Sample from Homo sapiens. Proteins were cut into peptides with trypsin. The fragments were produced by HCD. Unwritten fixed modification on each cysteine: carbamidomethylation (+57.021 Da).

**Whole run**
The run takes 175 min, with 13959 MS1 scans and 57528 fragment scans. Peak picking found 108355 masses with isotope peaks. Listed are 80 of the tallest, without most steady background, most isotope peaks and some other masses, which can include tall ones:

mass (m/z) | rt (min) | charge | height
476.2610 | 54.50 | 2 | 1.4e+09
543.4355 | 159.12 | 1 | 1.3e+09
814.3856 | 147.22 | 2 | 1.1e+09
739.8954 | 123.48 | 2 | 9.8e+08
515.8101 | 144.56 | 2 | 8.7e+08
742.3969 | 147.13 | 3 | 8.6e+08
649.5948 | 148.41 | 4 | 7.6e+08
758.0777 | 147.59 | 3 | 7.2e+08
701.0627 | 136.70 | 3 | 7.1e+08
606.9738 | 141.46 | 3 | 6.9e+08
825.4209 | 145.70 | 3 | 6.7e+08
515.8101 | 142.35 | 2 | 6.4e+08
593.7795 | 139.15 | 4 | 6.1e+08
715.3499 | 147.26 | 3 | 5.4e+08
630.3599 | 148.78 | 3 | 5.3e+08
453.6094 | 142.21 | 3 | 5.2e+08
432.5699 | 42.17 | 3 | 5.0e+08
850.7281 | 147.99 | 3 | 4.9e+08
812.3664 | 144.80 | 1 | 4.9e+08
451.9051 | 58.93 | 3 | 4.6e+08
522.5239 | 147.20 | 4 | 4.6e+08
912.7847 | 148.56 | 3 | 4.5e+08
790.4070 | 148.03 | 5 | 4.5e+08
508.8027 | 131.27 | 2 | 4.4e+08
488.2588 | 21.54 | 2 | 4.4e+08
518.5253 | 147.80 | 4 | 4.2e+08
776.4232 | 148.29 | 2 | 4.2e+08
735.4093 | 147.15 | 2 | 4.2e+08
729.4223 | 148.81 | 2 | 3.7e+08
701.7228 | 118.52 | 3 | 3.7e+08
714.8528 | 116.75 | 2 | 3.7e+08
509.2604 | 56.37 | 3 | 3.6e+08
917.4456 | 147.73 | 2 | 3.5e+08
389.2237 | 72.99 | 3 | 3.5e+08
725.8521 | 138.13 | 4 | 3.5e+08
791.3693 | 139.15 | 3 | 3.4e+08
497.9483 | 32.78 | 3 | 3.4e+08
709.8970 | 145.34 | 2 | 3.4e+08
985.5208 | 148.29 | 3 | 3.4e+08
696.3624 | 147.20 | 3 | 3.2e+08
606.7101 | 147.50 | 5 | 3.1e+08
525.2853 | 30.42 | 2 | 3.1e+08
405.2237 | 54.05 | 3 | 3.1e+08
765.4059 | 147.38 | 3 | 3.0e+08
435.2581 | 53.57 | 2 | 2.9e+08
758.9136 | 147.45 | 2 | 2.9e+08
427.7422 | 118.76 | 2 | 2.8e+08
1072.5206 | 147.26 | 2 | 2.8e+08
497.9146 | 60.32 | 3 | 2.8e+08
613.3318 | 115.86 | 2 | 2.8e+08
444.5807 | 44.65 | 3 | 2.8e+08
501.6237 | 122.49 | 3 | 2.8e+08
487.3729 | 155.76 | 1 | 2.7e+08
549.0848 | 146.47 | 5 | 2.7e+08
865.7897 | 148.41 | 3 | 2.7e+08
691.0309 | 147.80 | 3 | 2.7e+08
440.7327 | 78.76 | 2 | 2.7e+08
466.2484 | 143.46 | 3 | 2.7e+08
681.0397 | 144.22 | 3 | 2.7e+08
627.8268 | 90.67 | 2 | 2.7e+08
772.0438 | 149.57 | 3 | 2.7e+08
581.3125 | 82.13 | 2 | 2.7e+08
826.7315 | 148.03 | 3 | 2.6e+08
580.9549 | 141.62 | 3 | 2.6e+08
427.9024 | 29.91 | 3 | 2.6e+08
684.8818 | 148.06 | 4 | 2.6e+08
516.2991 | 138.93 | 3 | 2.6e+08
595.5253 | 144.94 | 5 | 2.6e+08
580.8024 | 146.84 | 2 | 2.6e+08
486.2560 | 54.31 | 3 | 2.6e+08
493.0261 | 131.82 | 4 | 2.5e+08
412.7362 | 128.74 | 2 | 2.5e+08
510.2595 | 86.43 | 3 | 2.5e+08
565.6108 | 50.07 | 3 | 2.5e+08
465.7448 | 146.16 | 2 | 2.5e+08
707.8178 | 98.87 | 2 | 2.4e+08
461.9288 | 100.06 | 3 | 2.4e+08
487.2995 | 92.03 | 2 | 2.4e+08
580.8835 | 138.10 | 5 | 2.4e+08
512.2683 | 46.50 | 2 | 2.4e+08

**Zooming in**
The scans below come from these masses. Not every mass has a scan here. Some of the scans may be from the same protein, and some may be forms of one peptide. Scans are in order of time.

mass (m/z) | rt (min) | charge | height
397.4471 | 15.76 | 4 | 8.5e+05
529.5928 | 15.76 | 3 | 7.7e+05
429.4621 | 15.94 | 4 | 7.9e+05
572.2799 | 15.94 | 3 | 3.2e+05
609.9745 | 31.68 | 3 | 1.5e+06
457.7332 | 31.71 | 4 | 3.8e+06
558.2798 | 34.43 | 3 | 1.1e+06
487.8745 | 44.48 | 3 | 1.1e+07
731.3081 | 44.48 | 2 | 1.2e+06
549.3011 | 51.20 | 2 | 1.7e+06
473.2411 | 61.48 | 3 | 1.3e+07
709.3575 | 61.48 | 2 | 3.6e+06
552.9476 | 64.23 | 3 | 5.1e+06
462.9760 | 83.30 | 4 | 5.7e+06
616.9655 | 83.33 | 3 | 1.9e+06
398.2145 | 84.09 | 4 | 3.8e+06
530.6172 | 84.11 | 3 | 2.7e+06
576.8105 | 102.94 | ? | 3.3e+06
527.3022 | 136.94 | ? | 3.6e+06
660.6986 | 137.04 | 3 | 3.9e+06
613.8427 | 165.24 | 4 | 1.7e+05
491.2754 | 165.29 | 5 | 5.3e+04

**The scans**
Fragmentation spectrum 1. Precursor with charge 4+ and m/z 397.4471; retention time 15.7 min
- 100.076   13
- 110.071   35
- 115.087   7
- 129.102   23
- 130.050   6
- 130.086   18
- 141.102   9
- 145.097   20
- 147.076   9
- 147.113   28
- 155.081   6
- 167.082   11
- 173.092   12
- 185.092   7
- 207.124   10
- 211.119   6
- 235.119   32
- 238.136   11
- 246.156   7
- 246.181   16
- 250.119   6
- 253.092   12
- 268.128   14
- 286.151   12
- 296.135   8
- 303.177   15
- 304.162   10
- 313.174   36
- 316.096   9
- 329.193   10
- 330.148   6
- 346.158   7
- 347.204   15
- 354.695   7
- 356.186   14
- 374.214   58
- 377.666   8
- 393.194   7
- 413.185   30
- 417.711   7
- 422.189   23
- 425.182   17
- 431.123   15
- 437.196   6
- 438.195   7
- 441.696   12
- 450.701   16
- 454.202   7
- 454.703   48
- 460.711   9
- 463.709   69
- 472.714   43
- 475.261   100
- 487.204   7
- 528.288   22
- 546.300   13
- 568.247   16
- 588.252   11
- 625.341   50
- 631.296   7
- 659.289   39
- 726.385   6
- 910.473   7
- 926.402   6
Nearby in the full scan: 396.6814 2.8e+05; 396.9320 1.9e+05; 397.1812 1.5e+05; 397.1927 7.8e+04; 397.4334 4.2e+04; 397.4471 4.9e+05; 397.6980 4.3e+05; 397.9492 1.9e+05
Peptide: ATDHPHPSTPATARQ, high
Protein: Citron Rho-interacting kinase (CIT, O14578)
Explained peaks: 110.071 [imm(H)] | 130.050 [y1-NH3] | 145.097 [a2] | 147.076 [y1] | 155.081 [b2-H2O] | 167.082 [PS-H2O internal] | 173.092 [b2] | 185.092 [PS internal] | 207.124 [HP-CO internal] | 235.119 [HP internal] | 238.136 [y4++] | 253.092 [DH internal] | 286.151 [y2-NH3] | 303.177 [y2] | 313.174 [y6-H2O++] | 329.193 [TAR internal] | 330.148 [b6++] | 374.214 [y3] | 393.194 [parent-NH3++++] | 413.185 [b8-H2O++] | 422.189 [b8++] | 425.182 [b4] | 463.709 [b9-H2O++] | 472.714 [b9++] | 475.261 [y4] | 487.204 [DHPH internal] | 528.288 [y5-H2O] | 546.300 [y5] | 625.341 [y6-H2O] | 631.296 [a6] | 659.289 [b6] | 726.385 [y7-H2O] | 910.473 [y9-H2O] | 926.402 [b9-H2O]

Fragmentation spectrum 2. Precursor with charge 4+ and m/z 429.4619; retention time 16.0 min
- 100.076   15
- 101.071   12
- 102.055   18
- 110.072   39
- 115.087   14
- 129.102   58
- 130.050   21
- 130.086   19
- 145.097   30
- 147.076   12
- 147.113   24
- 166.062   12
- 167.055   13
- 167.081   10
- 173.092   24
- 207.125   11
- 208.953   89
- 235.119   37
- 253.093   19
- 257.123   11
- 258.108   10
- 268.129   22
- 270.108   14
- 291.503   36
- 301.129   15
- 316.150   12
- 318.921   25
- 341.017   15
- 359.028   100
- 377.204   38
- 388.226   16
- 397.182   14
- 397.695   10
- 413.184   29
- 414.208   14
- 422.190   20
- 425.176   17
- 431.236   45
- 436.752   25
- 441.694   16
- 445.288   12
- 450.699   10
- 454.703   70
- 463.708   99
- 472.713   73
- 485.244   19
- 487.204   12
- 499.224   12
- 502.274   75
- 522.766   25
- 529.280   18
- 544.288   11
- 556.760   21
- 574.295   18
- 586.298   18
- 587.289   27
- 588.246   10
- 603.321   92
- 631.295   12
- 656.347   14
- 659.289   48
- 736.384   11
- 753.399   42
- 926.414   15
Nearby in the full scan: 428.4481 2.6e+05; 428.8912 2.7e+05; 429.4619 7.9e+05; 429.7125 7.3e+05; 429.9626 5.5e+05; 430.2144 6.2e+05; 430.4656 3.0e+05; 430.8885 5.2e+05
Relative to scan 1, this peptide measures about 128.06 Da heavier. Recurring here: that scan's b2, b4, b6, b8++, b9++ and y1. Moved by the same mass: that scan's y2 to 431.236 (y3 here), y3 to 502.274 (y4 here), y4 to 603.321 (y5 here).
Peptide: ATDHPHPSTPATARQQ, high
Protein: Citron Rho-interacting kinase (CIT, O14578)
Explained peaks: 101.071 [imm(Q)] | 110.072 [imm(H)] | 130.050 [y1-NH3] | 145.097 [a2] | 147.076 [y1] | 173.092 [b2] | 207.125 [HP-CO internal] | 235.119 [HP internal] | 253.093 [DH internal] | 257.123 [y2-H2O] | 258.108 [y2-NH3] | 270.108 [b3-H2O] | 377.204 [y7-H2O++] | 397.182 [a4] | 413.184 [b8-H2O++] | 414.208 [y3-NH3] | 422.190 [b8++] | 425.176 [b4] | 431.236 [y3] | 463.708 [b9-H2O++] | 472.713 [b9++] | 485.244 [y4-NH3] | 487.204 [DHPH internal] | 502.274 [y4] | 556.760 [b11++] | 586.298 [y5-NH3] | 603.321 [y5] | 631.295 [a6] | 656.347 [y6-H2O] | 659.289 [b6] | 753.399 [y7-H2O] | 926.414 [b9-H2O]

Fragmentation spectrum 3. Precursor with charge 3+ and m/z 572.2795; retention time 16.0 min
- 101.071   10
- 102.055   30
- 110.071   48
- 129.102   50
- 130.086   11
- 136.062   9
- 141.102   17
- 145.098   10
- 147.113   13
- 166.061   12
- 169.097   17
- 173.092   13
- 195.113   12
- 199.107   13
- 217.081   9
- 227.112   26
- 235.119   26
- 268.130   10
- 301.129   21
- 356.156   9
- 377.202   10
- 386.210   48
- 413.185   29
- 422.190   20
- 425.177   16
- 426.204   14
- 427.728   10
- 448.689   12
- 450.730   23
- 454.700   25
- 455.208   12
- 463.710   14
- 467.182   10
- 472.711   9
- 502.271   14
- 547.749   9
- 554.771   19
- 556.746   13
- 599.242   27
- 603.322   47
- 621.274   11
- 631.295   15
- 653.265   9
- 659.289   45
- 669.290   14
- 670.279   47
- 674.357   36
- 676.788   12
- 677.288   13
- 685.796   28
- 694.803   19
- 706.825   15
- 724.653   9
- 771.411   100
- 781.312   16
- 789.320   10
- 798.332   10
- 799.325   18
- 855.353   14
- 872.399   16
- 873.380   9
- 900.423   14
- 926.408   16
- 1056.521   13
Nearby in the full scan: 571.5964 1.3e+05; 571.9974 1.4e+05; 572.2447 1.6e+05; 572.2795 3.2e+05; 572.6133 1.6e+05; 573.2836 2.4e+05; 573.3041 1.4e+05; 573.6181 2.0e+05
Same neutral mass as scan 2, at another charge and at about the same time. Shared peaks include that scan's b2, b4, b6, b8++, b9++, y4 and y5.
Peptide: ATDHPHPSTPATARQQ, high
Protein: Citron Rho-interacting kinase (CIT, O14578)
Explained peaks: 101.071 [imm(Q)] | 110.071 [imm(H)] | 145.098 [a2] | 173.092 [b2] | 377.202 [y7-H2O++] | 386.210 [y7++] | 413.185 [b8-H2O++] | 422.190 [b8++] | 425.177 [b4] | 427.728 [y8-H2O++] | 463.710 [b9-H2O++] | 472.711 [b9++] | 502.271 [y4] | 547.749 [b11-H2O++] | 603.322 [y5] | 631.295 [a6] | 659.289 [b6] | 674.357 [y6] | 771.411 [y7] | 926.408 [b9-H2O]

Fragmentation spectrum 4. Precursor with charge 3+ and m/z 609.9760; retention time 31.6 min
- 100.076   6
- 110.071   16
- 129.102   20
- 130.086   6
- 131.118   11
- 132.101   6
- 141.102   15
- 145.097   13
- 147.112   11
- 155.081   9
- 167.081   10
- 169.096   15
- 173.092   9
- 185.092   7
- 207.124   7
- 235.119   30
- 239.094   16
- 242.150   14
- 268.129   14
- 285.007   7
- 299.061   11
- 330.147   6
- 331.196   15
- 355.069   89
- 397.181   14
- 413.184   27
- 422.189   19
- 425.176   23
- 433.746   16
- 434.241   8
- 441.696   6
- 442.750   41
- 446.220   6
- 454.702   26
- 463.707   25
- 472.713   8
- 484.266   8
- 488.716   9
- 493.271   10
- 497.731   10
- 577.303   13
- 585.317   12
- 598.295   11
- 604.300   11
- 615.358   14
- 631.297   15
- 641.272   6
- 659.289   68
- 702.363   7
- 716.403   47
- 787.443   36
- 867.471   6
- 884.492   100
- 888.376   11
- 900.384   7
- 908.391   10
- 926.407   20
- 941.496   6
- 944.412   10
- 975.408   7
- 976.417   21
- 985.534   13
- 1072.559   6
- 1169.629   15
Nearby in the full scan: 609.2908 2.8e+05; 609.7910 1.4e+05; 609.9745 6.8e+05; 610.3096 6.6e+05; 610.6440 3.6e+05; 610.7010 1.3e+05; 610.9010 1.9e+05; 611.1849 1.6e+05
Against scan 2, this peptide measures about 113.09 Da heavier. Shared peaks include scan 2's b2, b4, b6, b8++ and b9++. Moved by the same mass: scan 2's y4 to 615.358 (y5 here), y5 to 716.403 (y6 here).
Peptide: ATDHPHPSTPATARQQI, high
Protein: Citron Rho-interacting kinase (CIT, O14578)
Explained peaks: 110.071 [imm(H)] | 132.101 [y1] | 141.102 [PA-CO internal] | 145.097 [a2] | 155.081 [b2-H2O] | 167.081 [PS-H2O internal] | 169.096 [PA internal] | 173.092 [b2] | 185.092 [PS internal] | 207.124 [HP-CO internal] | 235.119 [HP internal] | 242.150 [y2-H2O] | 330.147 [b6++] | 397.181 [a4] | 413.184 [b8-H2O++] | 422.189 [b8++] | 425.176 [b4] | 433.746 [y8-H2O++] | 434.241 [y8-NH3++] | 442.750 [y8++] | 463.707 [b9-H2O++] | 472.713 [b9++] | 484.266 [y9-H2O++] | 493.271 [y9++] | 585.317 [y11++] | 604.300 [parent-NH3+++] | 615.358 [y5] | 631.297 [a6] | 641.272 [b6-H2O] | 659.289 [b6] | 702.363 [y13++] | 716.403 [y6] | 787.443 [y7] | 867.471 [y8-NH3] | 884.492 [y8] | 926.407 [b9-H2O] | 944.412 [b9] | 985.534 [y9] | 1072.559 [y10] | 1169.629 [y11]

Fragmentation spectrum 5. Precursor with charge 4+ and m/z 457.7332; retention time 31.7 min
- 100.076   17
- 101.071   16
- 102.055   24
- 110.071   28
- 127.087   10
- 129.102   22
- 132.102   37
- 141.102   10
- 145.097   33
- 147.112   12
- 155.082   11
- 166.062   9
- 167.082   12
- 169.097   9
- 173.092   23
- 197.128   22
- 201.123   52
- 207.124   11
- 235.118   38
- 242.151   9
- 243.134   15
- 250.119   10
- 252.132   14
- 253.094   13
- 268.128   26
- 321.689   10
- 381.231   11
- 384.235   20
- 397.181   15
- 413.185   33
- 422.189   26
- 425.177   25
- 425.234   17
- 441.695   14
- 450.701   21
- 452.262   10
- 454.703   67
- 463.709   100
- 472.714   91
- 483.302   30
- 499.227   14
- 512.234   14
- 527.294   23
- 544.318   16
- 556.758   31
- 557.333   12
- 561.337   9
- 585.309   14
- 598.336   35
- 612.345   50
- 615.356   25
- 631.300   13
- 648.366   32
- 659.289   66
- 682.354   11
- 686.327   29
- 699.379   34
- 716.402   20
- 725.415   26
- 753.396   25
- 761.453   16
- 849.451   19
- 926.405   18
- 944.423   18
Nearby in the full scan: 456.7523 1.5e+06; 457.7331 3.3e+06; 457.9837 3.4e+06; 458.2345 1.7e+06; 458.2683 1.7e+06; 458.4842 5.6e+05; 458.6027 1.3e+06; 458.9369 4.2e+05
Same neutral mass as scan 4, in a different charge state and at about the same time. The peaks in common include scan 4's b4, b6, b8++, b9, b9++, y1, y5 and y6.
Peptide: ATDHPHPSTPATARQQI, high
Protein: Citron Rho-interacting kinase (CIT, O14578)
Explained peaks: 101.071 [imm(Q)] | 110.071 [imm(H)] | 132.102 [y1] | 141.102 [PA-CO internal] | 145.097 [a2] | 155.082 [b2-H2O] | 169.097 [PA internal] | 173.092 [b2] | 207.124 [HP-CO internal] | 235.118 [HP internal] | 242.151 [y2-H2O] | 243.134 [y2-NH3] | 253.094 [DH internal] | 397.181 [a4] | 413.185 [b8-H2O++] | 422.189 [b8++] | 425.177 [b4] | 463.709 [b9-H2O++] | 472.714 [b9++] | 512.234 [b10-H2O++] | 527.294 [y4-NH3] | 544.318 [y4] | 556.758 [b11++] | 598.336 [y5-NH3] | 615.356 [y5] | 659.289 [b6] | 699.379 [y6-NH3] | 716.402 [y6] | 926.405 [b9-H2O] | 944.423 [b9]

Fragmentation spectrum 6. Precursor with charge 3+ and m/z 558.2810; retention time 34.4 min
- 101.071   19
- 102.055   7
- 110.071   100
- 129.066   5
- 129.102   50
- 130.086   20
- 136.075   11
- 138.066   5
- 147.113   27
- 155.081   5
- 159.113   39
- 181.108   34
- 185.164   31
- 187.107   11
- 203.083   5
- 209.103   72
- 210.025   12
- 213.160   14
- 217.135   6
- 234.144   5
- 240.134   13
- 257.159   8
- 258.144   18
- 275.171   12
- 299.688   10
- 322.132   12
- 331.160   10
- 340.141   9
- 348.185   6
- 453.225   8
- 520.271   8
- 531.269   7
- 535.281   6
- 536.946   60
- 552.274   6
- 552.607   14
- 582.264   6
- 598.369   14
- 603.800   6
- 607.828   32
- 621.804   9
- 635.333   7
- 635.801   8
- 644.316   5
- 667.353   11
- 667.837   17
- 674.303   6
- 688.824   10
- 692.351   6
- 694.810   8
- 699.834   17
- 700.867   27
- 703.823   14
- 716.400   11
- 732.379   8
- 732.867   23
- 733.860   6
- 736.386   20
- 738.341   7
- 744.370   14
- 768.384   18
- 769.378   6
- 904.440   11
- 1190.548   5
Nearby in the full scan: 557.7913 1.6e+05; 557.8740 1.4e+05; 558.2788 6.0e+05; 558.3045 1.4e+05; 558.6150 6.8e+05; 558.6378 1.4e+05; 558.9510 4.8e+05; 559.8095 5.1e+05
Peptide: HAMLEM[+15.9949]NARSLQQK, high
Protein: Citron Rho-interacting kinase (CIT, O14578)
Explained peaks: 101.071 [imm(Q)] | 102.055 [imm(E)] | 110.071 [imm(H)] | 129.102 [y1-H2O] | 130.086 [y1-NH3] | 147.113 [y1] | 181.108 [a2] | 203.083 [AM internal] | 209.103 [b2] | 257.159 [y2-H2O] | 258.144 [y2-NH3] | 275.171 [y2] | 322.132 [b3-H2O] | 340.141 [b3] | 453.225 [b4] | 536.946 [parent-CH4SO+++] | 552.274 [parent-H2O+++] | 552.607 [parent-NH3+++] | 582.264 [b5] | 635.801 [b11++] | 667.353 [y11++] | 699.834 [b12++] | 700.867 [y12-CH4SO++] | 732.867 [y12++] | 736.386 [y13-CH4SO++] | 768.384 [y13++]

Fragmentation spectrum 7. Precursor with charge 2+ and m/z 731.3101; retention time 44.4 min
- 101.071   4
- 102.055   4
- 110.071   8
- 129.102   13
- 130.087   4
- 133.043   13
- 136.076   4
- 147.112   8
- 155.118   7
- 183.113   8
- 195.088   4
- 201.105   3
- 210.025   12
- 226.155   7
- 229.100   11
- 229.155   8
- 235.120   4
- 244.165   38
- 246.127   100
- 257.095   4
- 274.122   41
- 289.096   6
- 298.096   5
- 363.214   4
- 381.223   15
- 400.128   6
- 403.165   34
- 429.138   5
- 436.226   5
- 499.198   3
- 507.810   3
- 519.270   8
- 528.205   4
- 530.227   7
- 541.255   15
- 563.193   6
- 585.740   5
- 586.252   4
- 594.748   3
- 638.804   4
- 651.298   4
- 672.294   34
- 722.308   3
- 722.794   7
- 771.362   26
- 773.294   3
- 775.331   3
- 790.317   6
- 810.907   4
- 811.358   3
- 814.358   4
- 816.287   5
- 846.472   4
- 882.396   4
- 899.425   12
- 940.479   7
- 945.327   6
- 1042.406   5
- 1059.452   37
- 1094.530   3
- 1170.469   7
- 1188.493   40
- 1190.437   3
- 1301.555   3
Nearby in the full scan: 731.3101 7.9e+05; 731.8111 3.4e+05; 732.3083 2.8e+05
Peptide: CLECQVMCHPK, high
Protein: Citron Rho-interacting kinase (CIT, O14578)
Explained peaks: 101.071 [imm(Q)] | 102.055 [imm(E)] | 110.071 [imm(H)] | 129.102 [y1-H2O] | 130.087 [y1-NH3] | 133.043 [a1] | 147.112 [y1] | 226.155 [y2-H2O] | 235.120 [HP internal] | 244.165 [y2] | 246.127 [a2] | 274.122 [b2] | 289.096 [CQ internal] | 298.096 [CH internal] | 363.214 [y3-H2O] | 381.223 [y3] | 403.165 [b3] | 429.138 [MCH internal] | 528.205 [VMCH internal] | 530.227 [y8++] | 541.255 [y4] | 563.193 [b4] | 585.740 [y9-H2O++] | 594.748 [y9++] | 651.298 [y10++] | 672.294 [y5] | 722.308 [parent-H2O++] | 722.794 [parent-NH3++] | 771.362 [y6] | 773.294 [b6-NH3] | 790.317 [b6] | 882.396 [y7-NH3] | 899.425 [y7] | 1059.452 [y8] | 1170.469 [y9-H2O] | 1188.493 [y9]

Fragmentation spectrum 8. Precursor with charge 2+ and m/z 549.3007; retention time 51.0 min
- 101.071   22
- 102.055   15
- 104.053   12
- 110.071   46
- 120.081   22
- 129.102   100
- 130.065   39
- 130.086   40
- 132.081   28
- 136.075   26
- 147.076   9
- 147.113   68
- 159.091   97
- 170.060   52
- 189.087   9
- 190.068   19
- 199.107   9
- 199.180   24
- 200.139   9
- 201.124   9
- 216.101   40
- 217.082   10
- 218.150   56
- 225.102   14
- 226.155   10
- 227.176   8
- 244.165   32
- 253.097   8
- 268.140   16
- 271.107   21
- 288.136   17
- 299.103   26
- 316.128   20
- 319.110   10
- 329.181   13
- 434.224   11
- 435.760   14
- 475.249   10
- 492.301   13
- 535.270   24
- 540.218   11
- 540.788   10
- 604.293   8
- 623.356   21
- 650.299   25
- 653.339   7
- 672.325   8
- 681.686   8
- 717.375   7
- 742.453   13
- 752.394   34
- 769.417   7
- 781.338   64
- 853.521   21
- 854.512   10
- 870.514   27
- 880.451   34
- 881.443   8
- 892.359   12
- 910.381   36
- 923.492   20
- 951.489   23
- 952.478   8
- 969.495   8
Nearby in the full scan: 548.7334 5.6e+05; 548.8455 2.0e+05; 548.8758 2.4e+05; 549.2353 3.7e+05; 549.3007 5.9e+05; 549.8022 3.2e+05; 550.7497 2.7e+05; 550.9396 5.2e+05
Peptide: [-17.0265]-QRLLEEQAK, high
Protein: Citron Rho-interacting kinase (CIT, O14578)
Explained peaks: 101.071 [imm(Q)] | 102.055 [imm(E)] | 129.102 [y1-H2O] | 130.086 [y1-NH3] | 147.113 [y1] | 200.139 [y2-H2O] | 201.124 [y2-NH3] | 218.150 [y2] | 268.140 [b2] | 329.181 [y3-NH3] | 475.249 [y4] | 540.788 [parent-NH3++] | 604.293 [y5] | 623.356 [b5] | 717.375 [y6] | 752.394 [b6] | 880.451 [b7] | 923.492 [a8] | 951.489 [b8]
Probable co-eluting peptide: WEMDTSEAK (2+, m/z 548.73): 316.128 [b2] | 434.224 [y4] | 535.270 [y5] | 650.299 [y6] | 781.338 [y7] | 910.381 [y8]

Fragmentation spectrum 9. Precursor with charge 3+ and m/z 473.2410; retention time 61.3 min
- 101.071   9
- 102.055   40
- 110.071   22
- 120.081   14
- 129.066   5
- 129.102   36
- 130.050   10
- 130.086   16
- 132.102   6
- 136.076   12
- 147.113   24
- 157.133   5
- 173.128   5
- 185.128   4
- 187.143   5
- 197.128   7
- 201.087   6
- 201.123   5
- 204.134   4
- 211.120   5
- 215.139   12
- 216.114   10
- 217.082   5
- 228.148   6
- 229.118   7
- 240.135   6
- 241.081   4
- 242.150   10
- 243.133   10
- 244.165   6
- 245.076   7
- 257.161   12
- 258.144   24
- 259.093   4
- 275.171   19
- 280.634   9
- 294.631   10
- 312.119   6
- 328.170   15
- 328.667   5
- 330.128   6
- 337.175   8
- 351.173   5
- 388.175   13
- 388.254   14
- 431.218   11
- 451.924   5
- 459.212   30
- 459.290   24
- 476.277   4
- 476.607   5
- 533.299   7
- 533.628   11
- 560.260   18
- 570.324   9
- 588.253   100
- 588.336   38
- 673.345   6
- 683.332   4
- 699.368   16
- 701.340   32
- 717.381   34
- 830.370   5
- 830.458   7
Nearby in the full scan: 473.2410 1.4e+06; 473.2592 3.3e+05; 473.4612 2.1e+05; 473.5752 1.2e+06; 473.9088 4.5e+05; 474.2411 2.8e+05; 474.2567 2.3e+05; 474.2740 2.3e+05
Peptide: ARCAELEEALQK, high
Protein: Citron Rho-interacting kinase (CIT, O14578)
Explained peaks: 101.071 [imm(Q)] | 102.055 [imm(E)] | 129.102 [y1-H2O] | 130.086 [y1-NH3] | 147.113 [y1] | 157.133 [AL-CO internal] | 185.128 [AL internal] | 201.087 [AE internal] | 211.120 [b2-NH3] | 215.139 [EL-CO internal] | 228.148 [b2] | 241.081 [EE-H2O internal] | 242.150 [LQ internal] | 243.133 [EL internal] | 257.161 [y2-H2O] | 258.144 [y2-NH3] | 259.093 [EE internal] | 275.171 [y2] | 294.631 [b5++] | 312.119 [EEA-H2O internal] | 330.128 [EEA internal] | 351.173 [b6++] | 388.175 [b3] | 388.254 [y3] | 431.218 [a4] | 459.212 [b4] | 459.290 [y4] | 560.260 [a5] | 570.324 [y5-H2O] | 588.253 [b5] | 588.336 [y5] | 673.345 [a6] | 683.332 [b6-H2O] | 699.368 [y6-H2O] | 701.340 [b6] | 717.381 [y6] | 830.370 [b7] | 830.458 [y7]

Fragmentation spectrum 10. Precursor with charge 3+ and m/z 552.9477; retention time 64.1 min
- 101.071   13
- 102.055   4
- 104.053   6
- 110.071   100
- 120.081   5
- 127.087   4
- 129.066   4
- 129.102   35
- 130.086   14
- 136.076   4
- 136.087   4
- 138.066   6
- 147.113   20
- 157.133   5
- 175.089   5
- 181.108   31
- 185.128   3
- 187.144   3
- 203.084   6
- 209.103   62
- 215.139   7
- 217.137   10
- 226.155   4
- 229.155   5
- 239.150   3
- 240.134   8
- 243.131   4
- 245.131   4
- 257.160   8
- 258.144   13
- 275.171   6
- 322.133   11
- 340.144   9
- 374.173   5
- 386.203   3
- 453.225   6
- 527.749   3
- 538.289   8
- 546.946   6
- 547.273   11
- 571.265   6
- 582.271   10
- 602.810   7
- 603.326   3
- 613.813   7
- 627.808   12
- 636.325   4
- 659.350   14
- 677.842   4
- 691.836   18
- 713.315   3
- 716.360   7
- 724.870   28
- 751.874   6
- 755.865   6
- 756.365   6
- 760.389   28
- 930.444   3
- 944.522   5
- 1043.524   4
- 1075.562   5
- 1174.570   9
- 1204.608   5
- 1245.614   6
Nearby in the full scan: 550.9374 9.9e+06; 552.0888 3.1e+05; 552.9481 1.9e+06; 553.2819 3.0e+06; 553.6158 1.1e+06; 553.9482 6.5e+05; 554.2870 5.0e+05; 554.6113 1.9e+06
Compared with scan 6, the neutral mass is about 16.00 Da lighter. Recurring here: that scan's b2, b3, b4, b5, y1 and y2. Shifted by that mass, divided by the ion's charge: scan 6's b11++ to 627.808, b12++ to 691.836, y11++ to 659.350, y12++ to 724.870, y13++ to 760.389.
Peptide: HAMLEMNARSLQQK, high
Protein: Citron Rho-interacting kinase (CIT, O14578)
Explained peaks: 101.071 [imm(Q)] | 102.055 [imm(E)] | 104.053 [imm(M)] | 110.071 [imm(H)] | 129.102 [y1-H2O] | 130.086 [y1-NH3] | 147.113 [y1] | 175.089 [AM-CO internal] | 181.108 [a2] | 203.084 [AM internal] | 209.103 [b2] | 217.137 [ML-CO internal] | 245.131 [ML internal] | 257.160 [y2-H2O] | 258.144 [y2-NH3] | 275.171 [y2] | 322.133 [b3-H2O] | 340.144 [b3] | 374.173 [MLE internal] | 386.203 [y3-NH3] | 453.225 [b4] | 527.749 [b9++] | 538.289 [y9++] | 546.946 [parent-H2O+++] | 547.273 [parent-NH3+++] | 571.265 [b10++] | 582.271 [b5] | 602.810 [y10++] | 627.808 [b11++] | 659.350 [y11++] | 691.836 [b12++] | 713.315 [b6] | 716.360 [y12-NH3++] | 724.870 [y12++] | 751.874 [y13-NH3++] | 755.865 [b13++] | 756.365 [b13++ isotope] | 760.389 [y13++] | 944.522 [y8] | 1075.562 [y9] | 1204.608 [y10]

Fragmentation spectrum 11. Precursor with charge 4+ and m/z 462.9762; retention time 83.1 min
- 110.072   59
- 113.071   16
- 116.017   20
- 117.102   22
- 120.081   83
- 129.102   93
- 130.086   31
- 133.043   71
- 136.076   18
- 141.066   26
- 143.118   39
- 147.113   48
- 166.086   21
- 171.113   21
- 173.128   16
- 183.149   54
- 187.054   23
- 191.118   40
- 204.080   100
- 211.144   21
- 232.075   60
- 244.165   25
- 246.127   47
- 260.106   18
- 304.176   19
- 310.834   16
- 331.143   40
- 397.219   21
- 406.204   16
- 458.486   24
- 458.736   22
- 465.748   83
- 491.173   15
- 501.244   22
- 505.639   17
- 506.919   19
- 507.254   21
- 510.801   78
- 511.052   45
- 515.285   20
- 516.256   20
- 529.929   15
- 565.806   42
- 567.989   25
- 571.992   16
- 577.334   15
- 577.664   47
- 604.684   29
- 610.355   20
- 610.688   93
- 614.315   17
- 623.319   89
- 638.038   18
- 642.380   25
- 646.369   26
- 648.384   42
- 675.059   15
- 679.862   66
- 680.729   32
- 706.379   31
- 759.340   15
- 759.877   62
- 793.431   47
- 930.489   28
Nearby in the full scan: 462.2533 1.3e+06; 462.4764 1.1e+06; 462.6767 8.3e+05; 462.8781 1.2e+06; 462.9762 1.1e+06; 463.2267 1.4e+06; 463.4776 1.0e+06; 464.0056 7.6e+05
Peptide: CAVCLDTVHFGRQASK, high
Protein: Citron Rho-interacting kinase (CIT, O14578)
Explained peaks: 110.072 [imm(H)] | 120.081 [imm(F)] | 129.102 [y1-H2O] | 130.086 [y1-NH3] | 133.043 [a1] | 143.118 [AV-CO internal] | 147.113 [y1] | 171.113 [AV internal] | 204.080 [a2] | 232.075 [b2] | 260.106 [VC internal] | 310.834 [y8+++] | 331.143 [b3] | 397.219 [y7++] | 465.748 [y8++] | 491.173 [b4] | 506.919 [y13+++] | 507.254 [y13+++ isotope] | 515.285 [y9++] | 565.806 [y10++] | 614.315 [y11-H2O++] | 623.319 [y11++] | 679.862 [y12++] | 759.877 [y13++] | 793.431 [y7] | 930.489 [y8]

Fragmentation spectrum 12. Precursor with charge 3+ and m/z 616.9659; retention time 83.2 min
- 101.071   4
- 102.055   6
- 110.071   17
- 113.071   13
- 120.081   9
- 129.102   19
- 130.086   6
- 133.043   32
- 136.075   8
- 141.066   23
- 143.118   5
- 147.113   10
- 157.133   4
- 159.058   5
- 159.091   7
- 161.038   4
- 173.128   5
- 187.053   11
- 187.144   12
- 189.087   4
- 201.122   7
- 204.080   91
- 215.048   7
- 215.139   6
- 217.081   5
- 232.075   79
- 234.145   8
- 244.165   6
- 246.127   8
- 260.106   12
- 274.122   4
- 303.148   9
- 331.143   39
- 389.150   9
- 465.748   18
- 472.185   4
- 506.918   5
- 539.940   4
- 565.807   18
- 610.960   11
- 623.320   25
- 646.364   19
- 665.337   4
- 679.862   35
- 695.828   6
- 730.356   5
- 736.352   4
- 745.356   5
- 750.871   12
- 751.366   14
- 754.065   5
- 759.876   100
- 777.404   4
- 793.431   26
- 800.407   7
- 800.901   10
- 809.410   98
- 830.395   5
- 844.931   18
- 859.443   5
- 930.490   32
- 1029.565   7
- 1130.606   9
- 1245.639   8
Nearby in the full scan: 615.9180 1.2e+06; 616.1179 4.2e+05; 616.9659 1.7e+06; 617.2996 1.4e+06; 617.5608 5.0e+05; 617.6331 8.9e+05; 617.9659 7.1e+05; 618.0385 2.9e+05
Same neutral mass as scan 11, in a different charge state and at about the same time. Recurring here: scan 11's y7, y8, y8++, y10++, y11++, y12++, y13++ and y13+++.
Peptide: CAVCLDTVHFGRQASK, high
Protein: Citron Rho-interacting kinase (CIT, O14578)
Explained peaks: 101.071 [imm(Q)] | 110.071 [imm(H)] | 120.081 [imm(F)] | 129.102 [y1-H2O] | 130.086 [y1-NH3] | 133.043 [a1] | 147.113 [y1] | 173.128 [TV-CO internal] | 189.087 [DT-CO internal] | 201.122 [TV internal] | 204.080 [a2] | 217.081 [DT internal] | 232.075 [b2] | 234.145 [y2] | 246.127 [CL-CO internal] | 260.106 [VC internal] | 274.122 [CL internal] | 303.148 [a3] | 331.143 [b3] | 389.150 [CLD internal] | 465.748 [y8++] | 506.918 [y13+++] | 539.940 [y14+++] | 565.807 [y10++] | 610.960 [parent-H2O+++] | 623.320 [y11++] | 646.364 [y6] | 679.862 [y12++] | 750.871 [y13-H2O++] | 751.366 [y13-NH3++] | 759.876 [y13++] | 793.431 [y7] | 800.407 [y14-H2O++] | 800.901 [y14-NH3++] | 809.410 [y14++] | 844.931 [y15++] | 930.490 [y8] | 1029.565 [y9] | 1130.606 [y10] | 1245.639 [y11]

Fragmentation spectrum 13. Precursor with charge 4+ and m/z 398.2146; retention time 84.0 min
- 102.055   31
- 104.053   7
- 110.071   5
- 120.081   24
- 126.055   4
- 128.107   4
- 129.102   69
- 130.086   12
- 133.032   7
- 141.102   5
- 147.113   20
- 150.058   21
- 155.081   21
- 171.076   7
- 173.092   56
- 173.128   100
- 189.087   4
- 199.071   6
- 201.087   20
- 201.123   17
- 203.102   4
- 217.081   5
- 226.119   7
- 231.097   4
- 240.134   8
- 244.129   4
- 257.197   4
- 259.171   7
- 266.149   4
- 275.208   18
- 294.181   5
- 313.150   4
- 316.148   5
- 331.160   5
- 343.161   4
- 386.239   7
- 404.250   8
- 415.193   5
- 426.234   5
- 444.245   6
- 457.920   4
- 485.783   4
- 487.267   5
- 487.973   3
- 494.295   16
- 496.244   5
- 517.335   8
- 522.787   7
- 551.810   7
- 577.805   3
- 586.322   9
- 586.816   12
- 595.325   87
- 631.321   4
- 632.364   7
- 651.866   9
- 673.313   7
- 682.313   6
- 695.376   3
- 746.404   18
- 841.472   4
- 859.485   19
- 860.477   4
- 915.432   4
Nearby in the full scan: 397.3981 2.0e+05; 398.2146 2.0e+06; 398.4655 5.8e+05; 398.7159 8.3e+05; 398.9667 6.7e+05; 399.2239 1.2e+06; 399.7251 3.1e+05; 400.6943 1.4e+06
Peptide: AESLSDKLNDLEKK, high
Protein: Citron Rho-interacting kinase (CIT, O14578)
Explained peaks: 102.055 [imm(E)] | 129.102 [y1-H2O] | 130.086 [y1-NH3] | 147.113 [y1] | 173.092 [a2] | 173.128 [SL-CO internal] | 189.087 [ES-CO internal] | 199.071 [ES-H2O internal] | 201.087 [b2] | 201.123 [SL internal] | 217.081 [ES internal] | 244.129 [DK internal] | 257.197 [y2-H2O] | 259.171 [y4++] | 275.208 [y2] | 313.150 [SDK-H2O internal] | 316.148 [LSD internal] | 331.160 [SDK internal] | 343.161 [LND internal] | 386.239 [y3-H2O] | 404.250 [y3] | 444.245 [LSDK internal] | 485.783 [y8-NH3++] | 494.295 [y8++] | 517.335 [y4] | 551.810 [y9++] | 586.322 [y10-H2O++] | 586.816 [y10-NH3++] | 595.325 [y10++] | 632.364 [y5] | 651.866 [y11++] | 695.376 [y12++] | 746.404 [y6] | 841.472 [y7-H2O] | 859.485 [y7]

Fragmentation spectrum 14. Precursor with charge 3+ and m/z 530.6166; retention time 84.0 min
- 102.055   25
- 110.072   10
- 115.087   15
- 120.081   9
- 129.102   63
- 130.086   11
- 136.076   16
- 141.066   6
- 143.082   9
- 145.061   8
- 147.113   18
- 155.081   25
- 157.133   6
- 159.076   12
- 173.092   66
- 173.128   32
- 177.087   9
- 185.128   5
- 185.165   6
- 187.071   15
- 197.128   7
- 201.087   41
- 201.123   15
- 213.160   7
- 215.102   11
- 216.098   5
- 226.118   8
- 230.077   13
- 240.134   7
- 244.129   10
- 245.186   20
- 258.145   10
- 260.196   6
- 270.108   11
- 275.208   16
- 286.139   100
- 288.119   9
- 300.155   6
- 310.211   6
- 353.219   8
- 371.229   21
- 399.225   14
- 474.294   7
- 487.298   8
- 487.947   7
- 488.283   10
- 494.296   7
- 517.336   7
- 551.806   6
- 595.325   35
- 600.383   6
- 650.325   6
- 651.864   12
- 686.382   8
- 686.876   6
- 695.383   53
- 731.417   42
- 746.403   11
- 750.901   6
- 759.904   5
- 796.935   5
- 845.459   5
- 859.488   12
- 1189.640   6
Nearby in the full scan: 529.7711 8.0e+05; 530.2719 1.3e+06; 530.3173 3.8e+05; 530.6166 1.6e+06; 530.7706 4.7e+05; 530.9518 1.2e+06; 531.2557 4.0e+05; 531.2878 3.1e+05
The same neutral mass as scan 13, at another charge and at about the same time. Recurring here: scan 13's y4, y6, y7, y8++, y9++, y10++, y11++ and y12++.
Peptide: AESLSDKLNDLEKK, high
Protein: Citron Rho-interacting kinase (CIT, O14578)
Explained peaks: 102.055 [imm(E)] | 129.102 [y1-H2O] | 130.086 [y1-NH3] | 147.113 [y1] | 173.092 [a2] | 201.087 [b2] | 270.108 [b3-H2O] | 275.208 [y2] | 288.119 [b3] | 353.219 [LEK-H2O internal] | 371.229 [LEK internal] | 494.296 [y8++] | 517.336 [y4] | 551.806 [y9++] | 595.325 [y10++] | 651.864 [y11++] | 686.382 [y12-H2O++] | 686.876 [y12-NH3++] | 695.383 [y12++] | 746.403 [y6] | 750.901 [y13-H2O++] | 759.904 [y13++] | 859.488 [y7] | 1189.640 [y10]

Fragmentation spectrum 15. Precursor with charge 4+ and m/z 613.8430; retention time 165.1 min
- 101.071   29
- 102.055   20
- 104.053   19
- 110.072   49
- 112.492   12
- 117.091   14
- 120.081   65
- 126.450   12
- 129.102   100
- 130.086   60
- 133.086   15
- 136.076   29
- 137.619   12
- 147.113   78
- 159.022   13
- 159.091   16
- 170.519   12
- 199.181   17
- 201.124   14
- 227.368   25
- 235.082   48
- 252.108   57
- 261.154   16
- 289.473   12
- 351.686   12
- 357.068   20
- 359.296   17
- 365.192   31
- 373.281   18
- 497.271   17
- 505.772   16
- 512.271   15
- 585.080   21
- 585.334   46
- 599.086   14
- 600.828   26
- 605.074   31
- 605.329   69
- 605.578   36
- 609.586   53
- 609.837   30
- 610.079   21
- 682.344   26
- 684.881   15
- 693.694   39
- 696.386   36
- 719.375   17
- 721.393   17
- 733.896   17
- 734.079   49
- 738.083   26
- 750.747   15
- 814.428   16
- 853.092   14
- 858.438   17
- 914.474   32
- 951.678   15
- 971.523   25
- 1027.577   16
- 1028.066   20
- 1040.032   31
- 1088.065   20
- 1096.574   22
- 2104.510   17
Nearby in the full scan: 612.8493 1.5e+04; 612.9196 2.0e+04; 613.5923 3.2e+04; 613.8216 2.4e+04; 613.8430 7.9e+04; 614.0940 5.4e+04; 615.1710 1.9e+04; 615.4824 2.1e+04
Peptide: NHIFRLTQGLQEALDRADLLK with an M+1 precursor, fairly high
Protein: Citron Rho-interacting kinase (CIT, O14578)
Explained peaks: 101.071 [imm(Q)] | 102.055 [imm(E)] | 110.072 [imm(H)] | 120.081 [imm(F)] | 129.102 [y1-H2O] | 130.086 [y1-NH3] | 147.113 [y1] | 235.082 [b2-NH3] | 252.108 [b2] | 261.154 [b6+++] | 365.192 [b3] | 373.281 [y3] | 497.271 [b8-NH3++] | 505.772 [b8++] | 512.271 [b4] | 585.080 [y20++++] | 585.334 [y20++++ isotope] | 693.694 [b18+++] | 696.386 [y18+++] | 719.375 [b12++] | 721.393 [y13++] | 734.079 [y19+++] | 1040.032 [b18++] | 1088.065 [b19-NH3++] | 1096.574 [b19++]

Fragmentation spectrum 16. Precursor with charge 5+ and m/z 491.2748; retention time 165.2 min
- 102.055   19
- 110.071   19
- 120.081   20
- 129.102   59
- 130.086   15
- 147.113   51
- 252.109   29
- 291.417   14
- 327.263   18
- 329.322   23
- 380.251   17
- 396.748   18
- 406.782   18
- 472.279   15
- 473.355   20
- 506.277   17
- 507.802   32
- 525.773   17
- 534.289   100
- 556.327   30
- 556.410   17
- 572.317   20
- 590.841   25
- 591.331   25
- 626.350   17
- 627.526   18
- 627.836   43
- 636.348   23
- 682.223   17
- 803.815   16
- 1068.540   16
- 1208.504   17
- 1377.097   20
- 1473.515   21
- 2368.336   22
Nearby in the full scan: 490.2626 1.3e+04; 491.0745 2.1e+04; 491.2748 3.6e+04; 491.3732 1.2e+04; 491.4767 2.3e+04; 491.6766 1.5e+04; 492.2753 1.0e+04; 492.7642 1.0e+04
Peptide: NHIFRLTQGLQEALDRADLLK with an M+1 precursor, fairly high
Protein: Citron Rho-interacting kinase (CIT, O14578)
Explained peaks: 102.055 [imm(E)] | 110.071 [imm(H)] | 120.081 [imm(F)] | 129.102 [y1-H2O] | 130.086 [y1-NH3] | 147.113 [y1] | 252.109 [b2] | 472.279 [y8++] | 507.802 [y9++] | 525.773 [b9-NH3++] | 534.289 [b9++] | 572.317 [y10++] | 590.841 [b10++] | 627.836 [y11-NH3++] | 636.348 [y11++]

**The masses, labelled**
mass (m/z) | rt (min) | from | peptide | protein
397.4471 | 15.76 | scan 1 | ATDHPHPSTPATARQ | CIT
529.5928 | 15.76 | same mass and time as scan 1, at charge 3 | ATDHPHPSTPATARQ | CIT
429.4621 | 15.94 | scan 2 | ATDHPHPSTPATARQQ | CIT
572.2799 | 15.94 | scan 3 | ATDHPHPSTPATARQQ | CIT
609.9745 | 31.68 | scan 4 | ATDHPHPSTPATARQQI | CIT
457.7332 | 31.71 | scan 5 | ATDHPHPSTPATARQQI | CIT
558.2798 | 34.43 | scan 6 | HAMLEM[+15.9949]NARSLQQK | CIT
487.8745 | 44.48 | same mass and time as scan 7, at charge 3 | CLECQVMCHPK | CIT
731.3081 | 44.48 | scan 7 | CLECQVMCHPK | CIT
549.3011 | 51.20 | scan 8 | [-17.0265]-QRLLEEQAK | CIT
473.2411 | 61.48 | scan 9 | ARCAELEEALQK | CIT
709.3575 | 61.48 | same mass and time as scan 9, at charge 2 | ARCAELEEALQK | CIT
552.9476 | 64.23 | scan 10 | HAMLEMNARSLQQK | CIT
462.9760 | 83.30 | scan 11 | CAVCLDTVHFGRQASK | CIT
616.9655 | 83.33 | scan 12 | CAVCLDTVHFGRQASK | CIT
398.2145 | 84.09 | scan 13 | AESLSDKLNDLEKK | CIT
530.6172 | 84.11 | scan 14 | AESLSDKLNDLEKK | CIT
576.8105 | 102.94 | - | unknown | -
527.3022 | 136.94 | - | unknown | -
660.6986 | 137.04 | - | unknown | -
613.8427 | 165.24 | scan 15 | NHIFRLTQGLQEALDRADLLK with an M+1 precursor | CIT
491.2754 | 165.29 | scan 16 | NHIFRLTQGLQEALDRADLLK with an M+1 precursor | CIT

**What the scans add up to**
- Scans 1, 2, 3, 4, 5, 6, 7, 8, 9, 10, 11, 12, 13, 14, 15 and 16: 10 peptides of Citron Rho-interacting kinase (CIT, O14578). These scans cover residues 1114-1141, 1150-1158, 1168-1188, 1270-1281, 1298-1314 and 1376-1402 of its 2027 residues.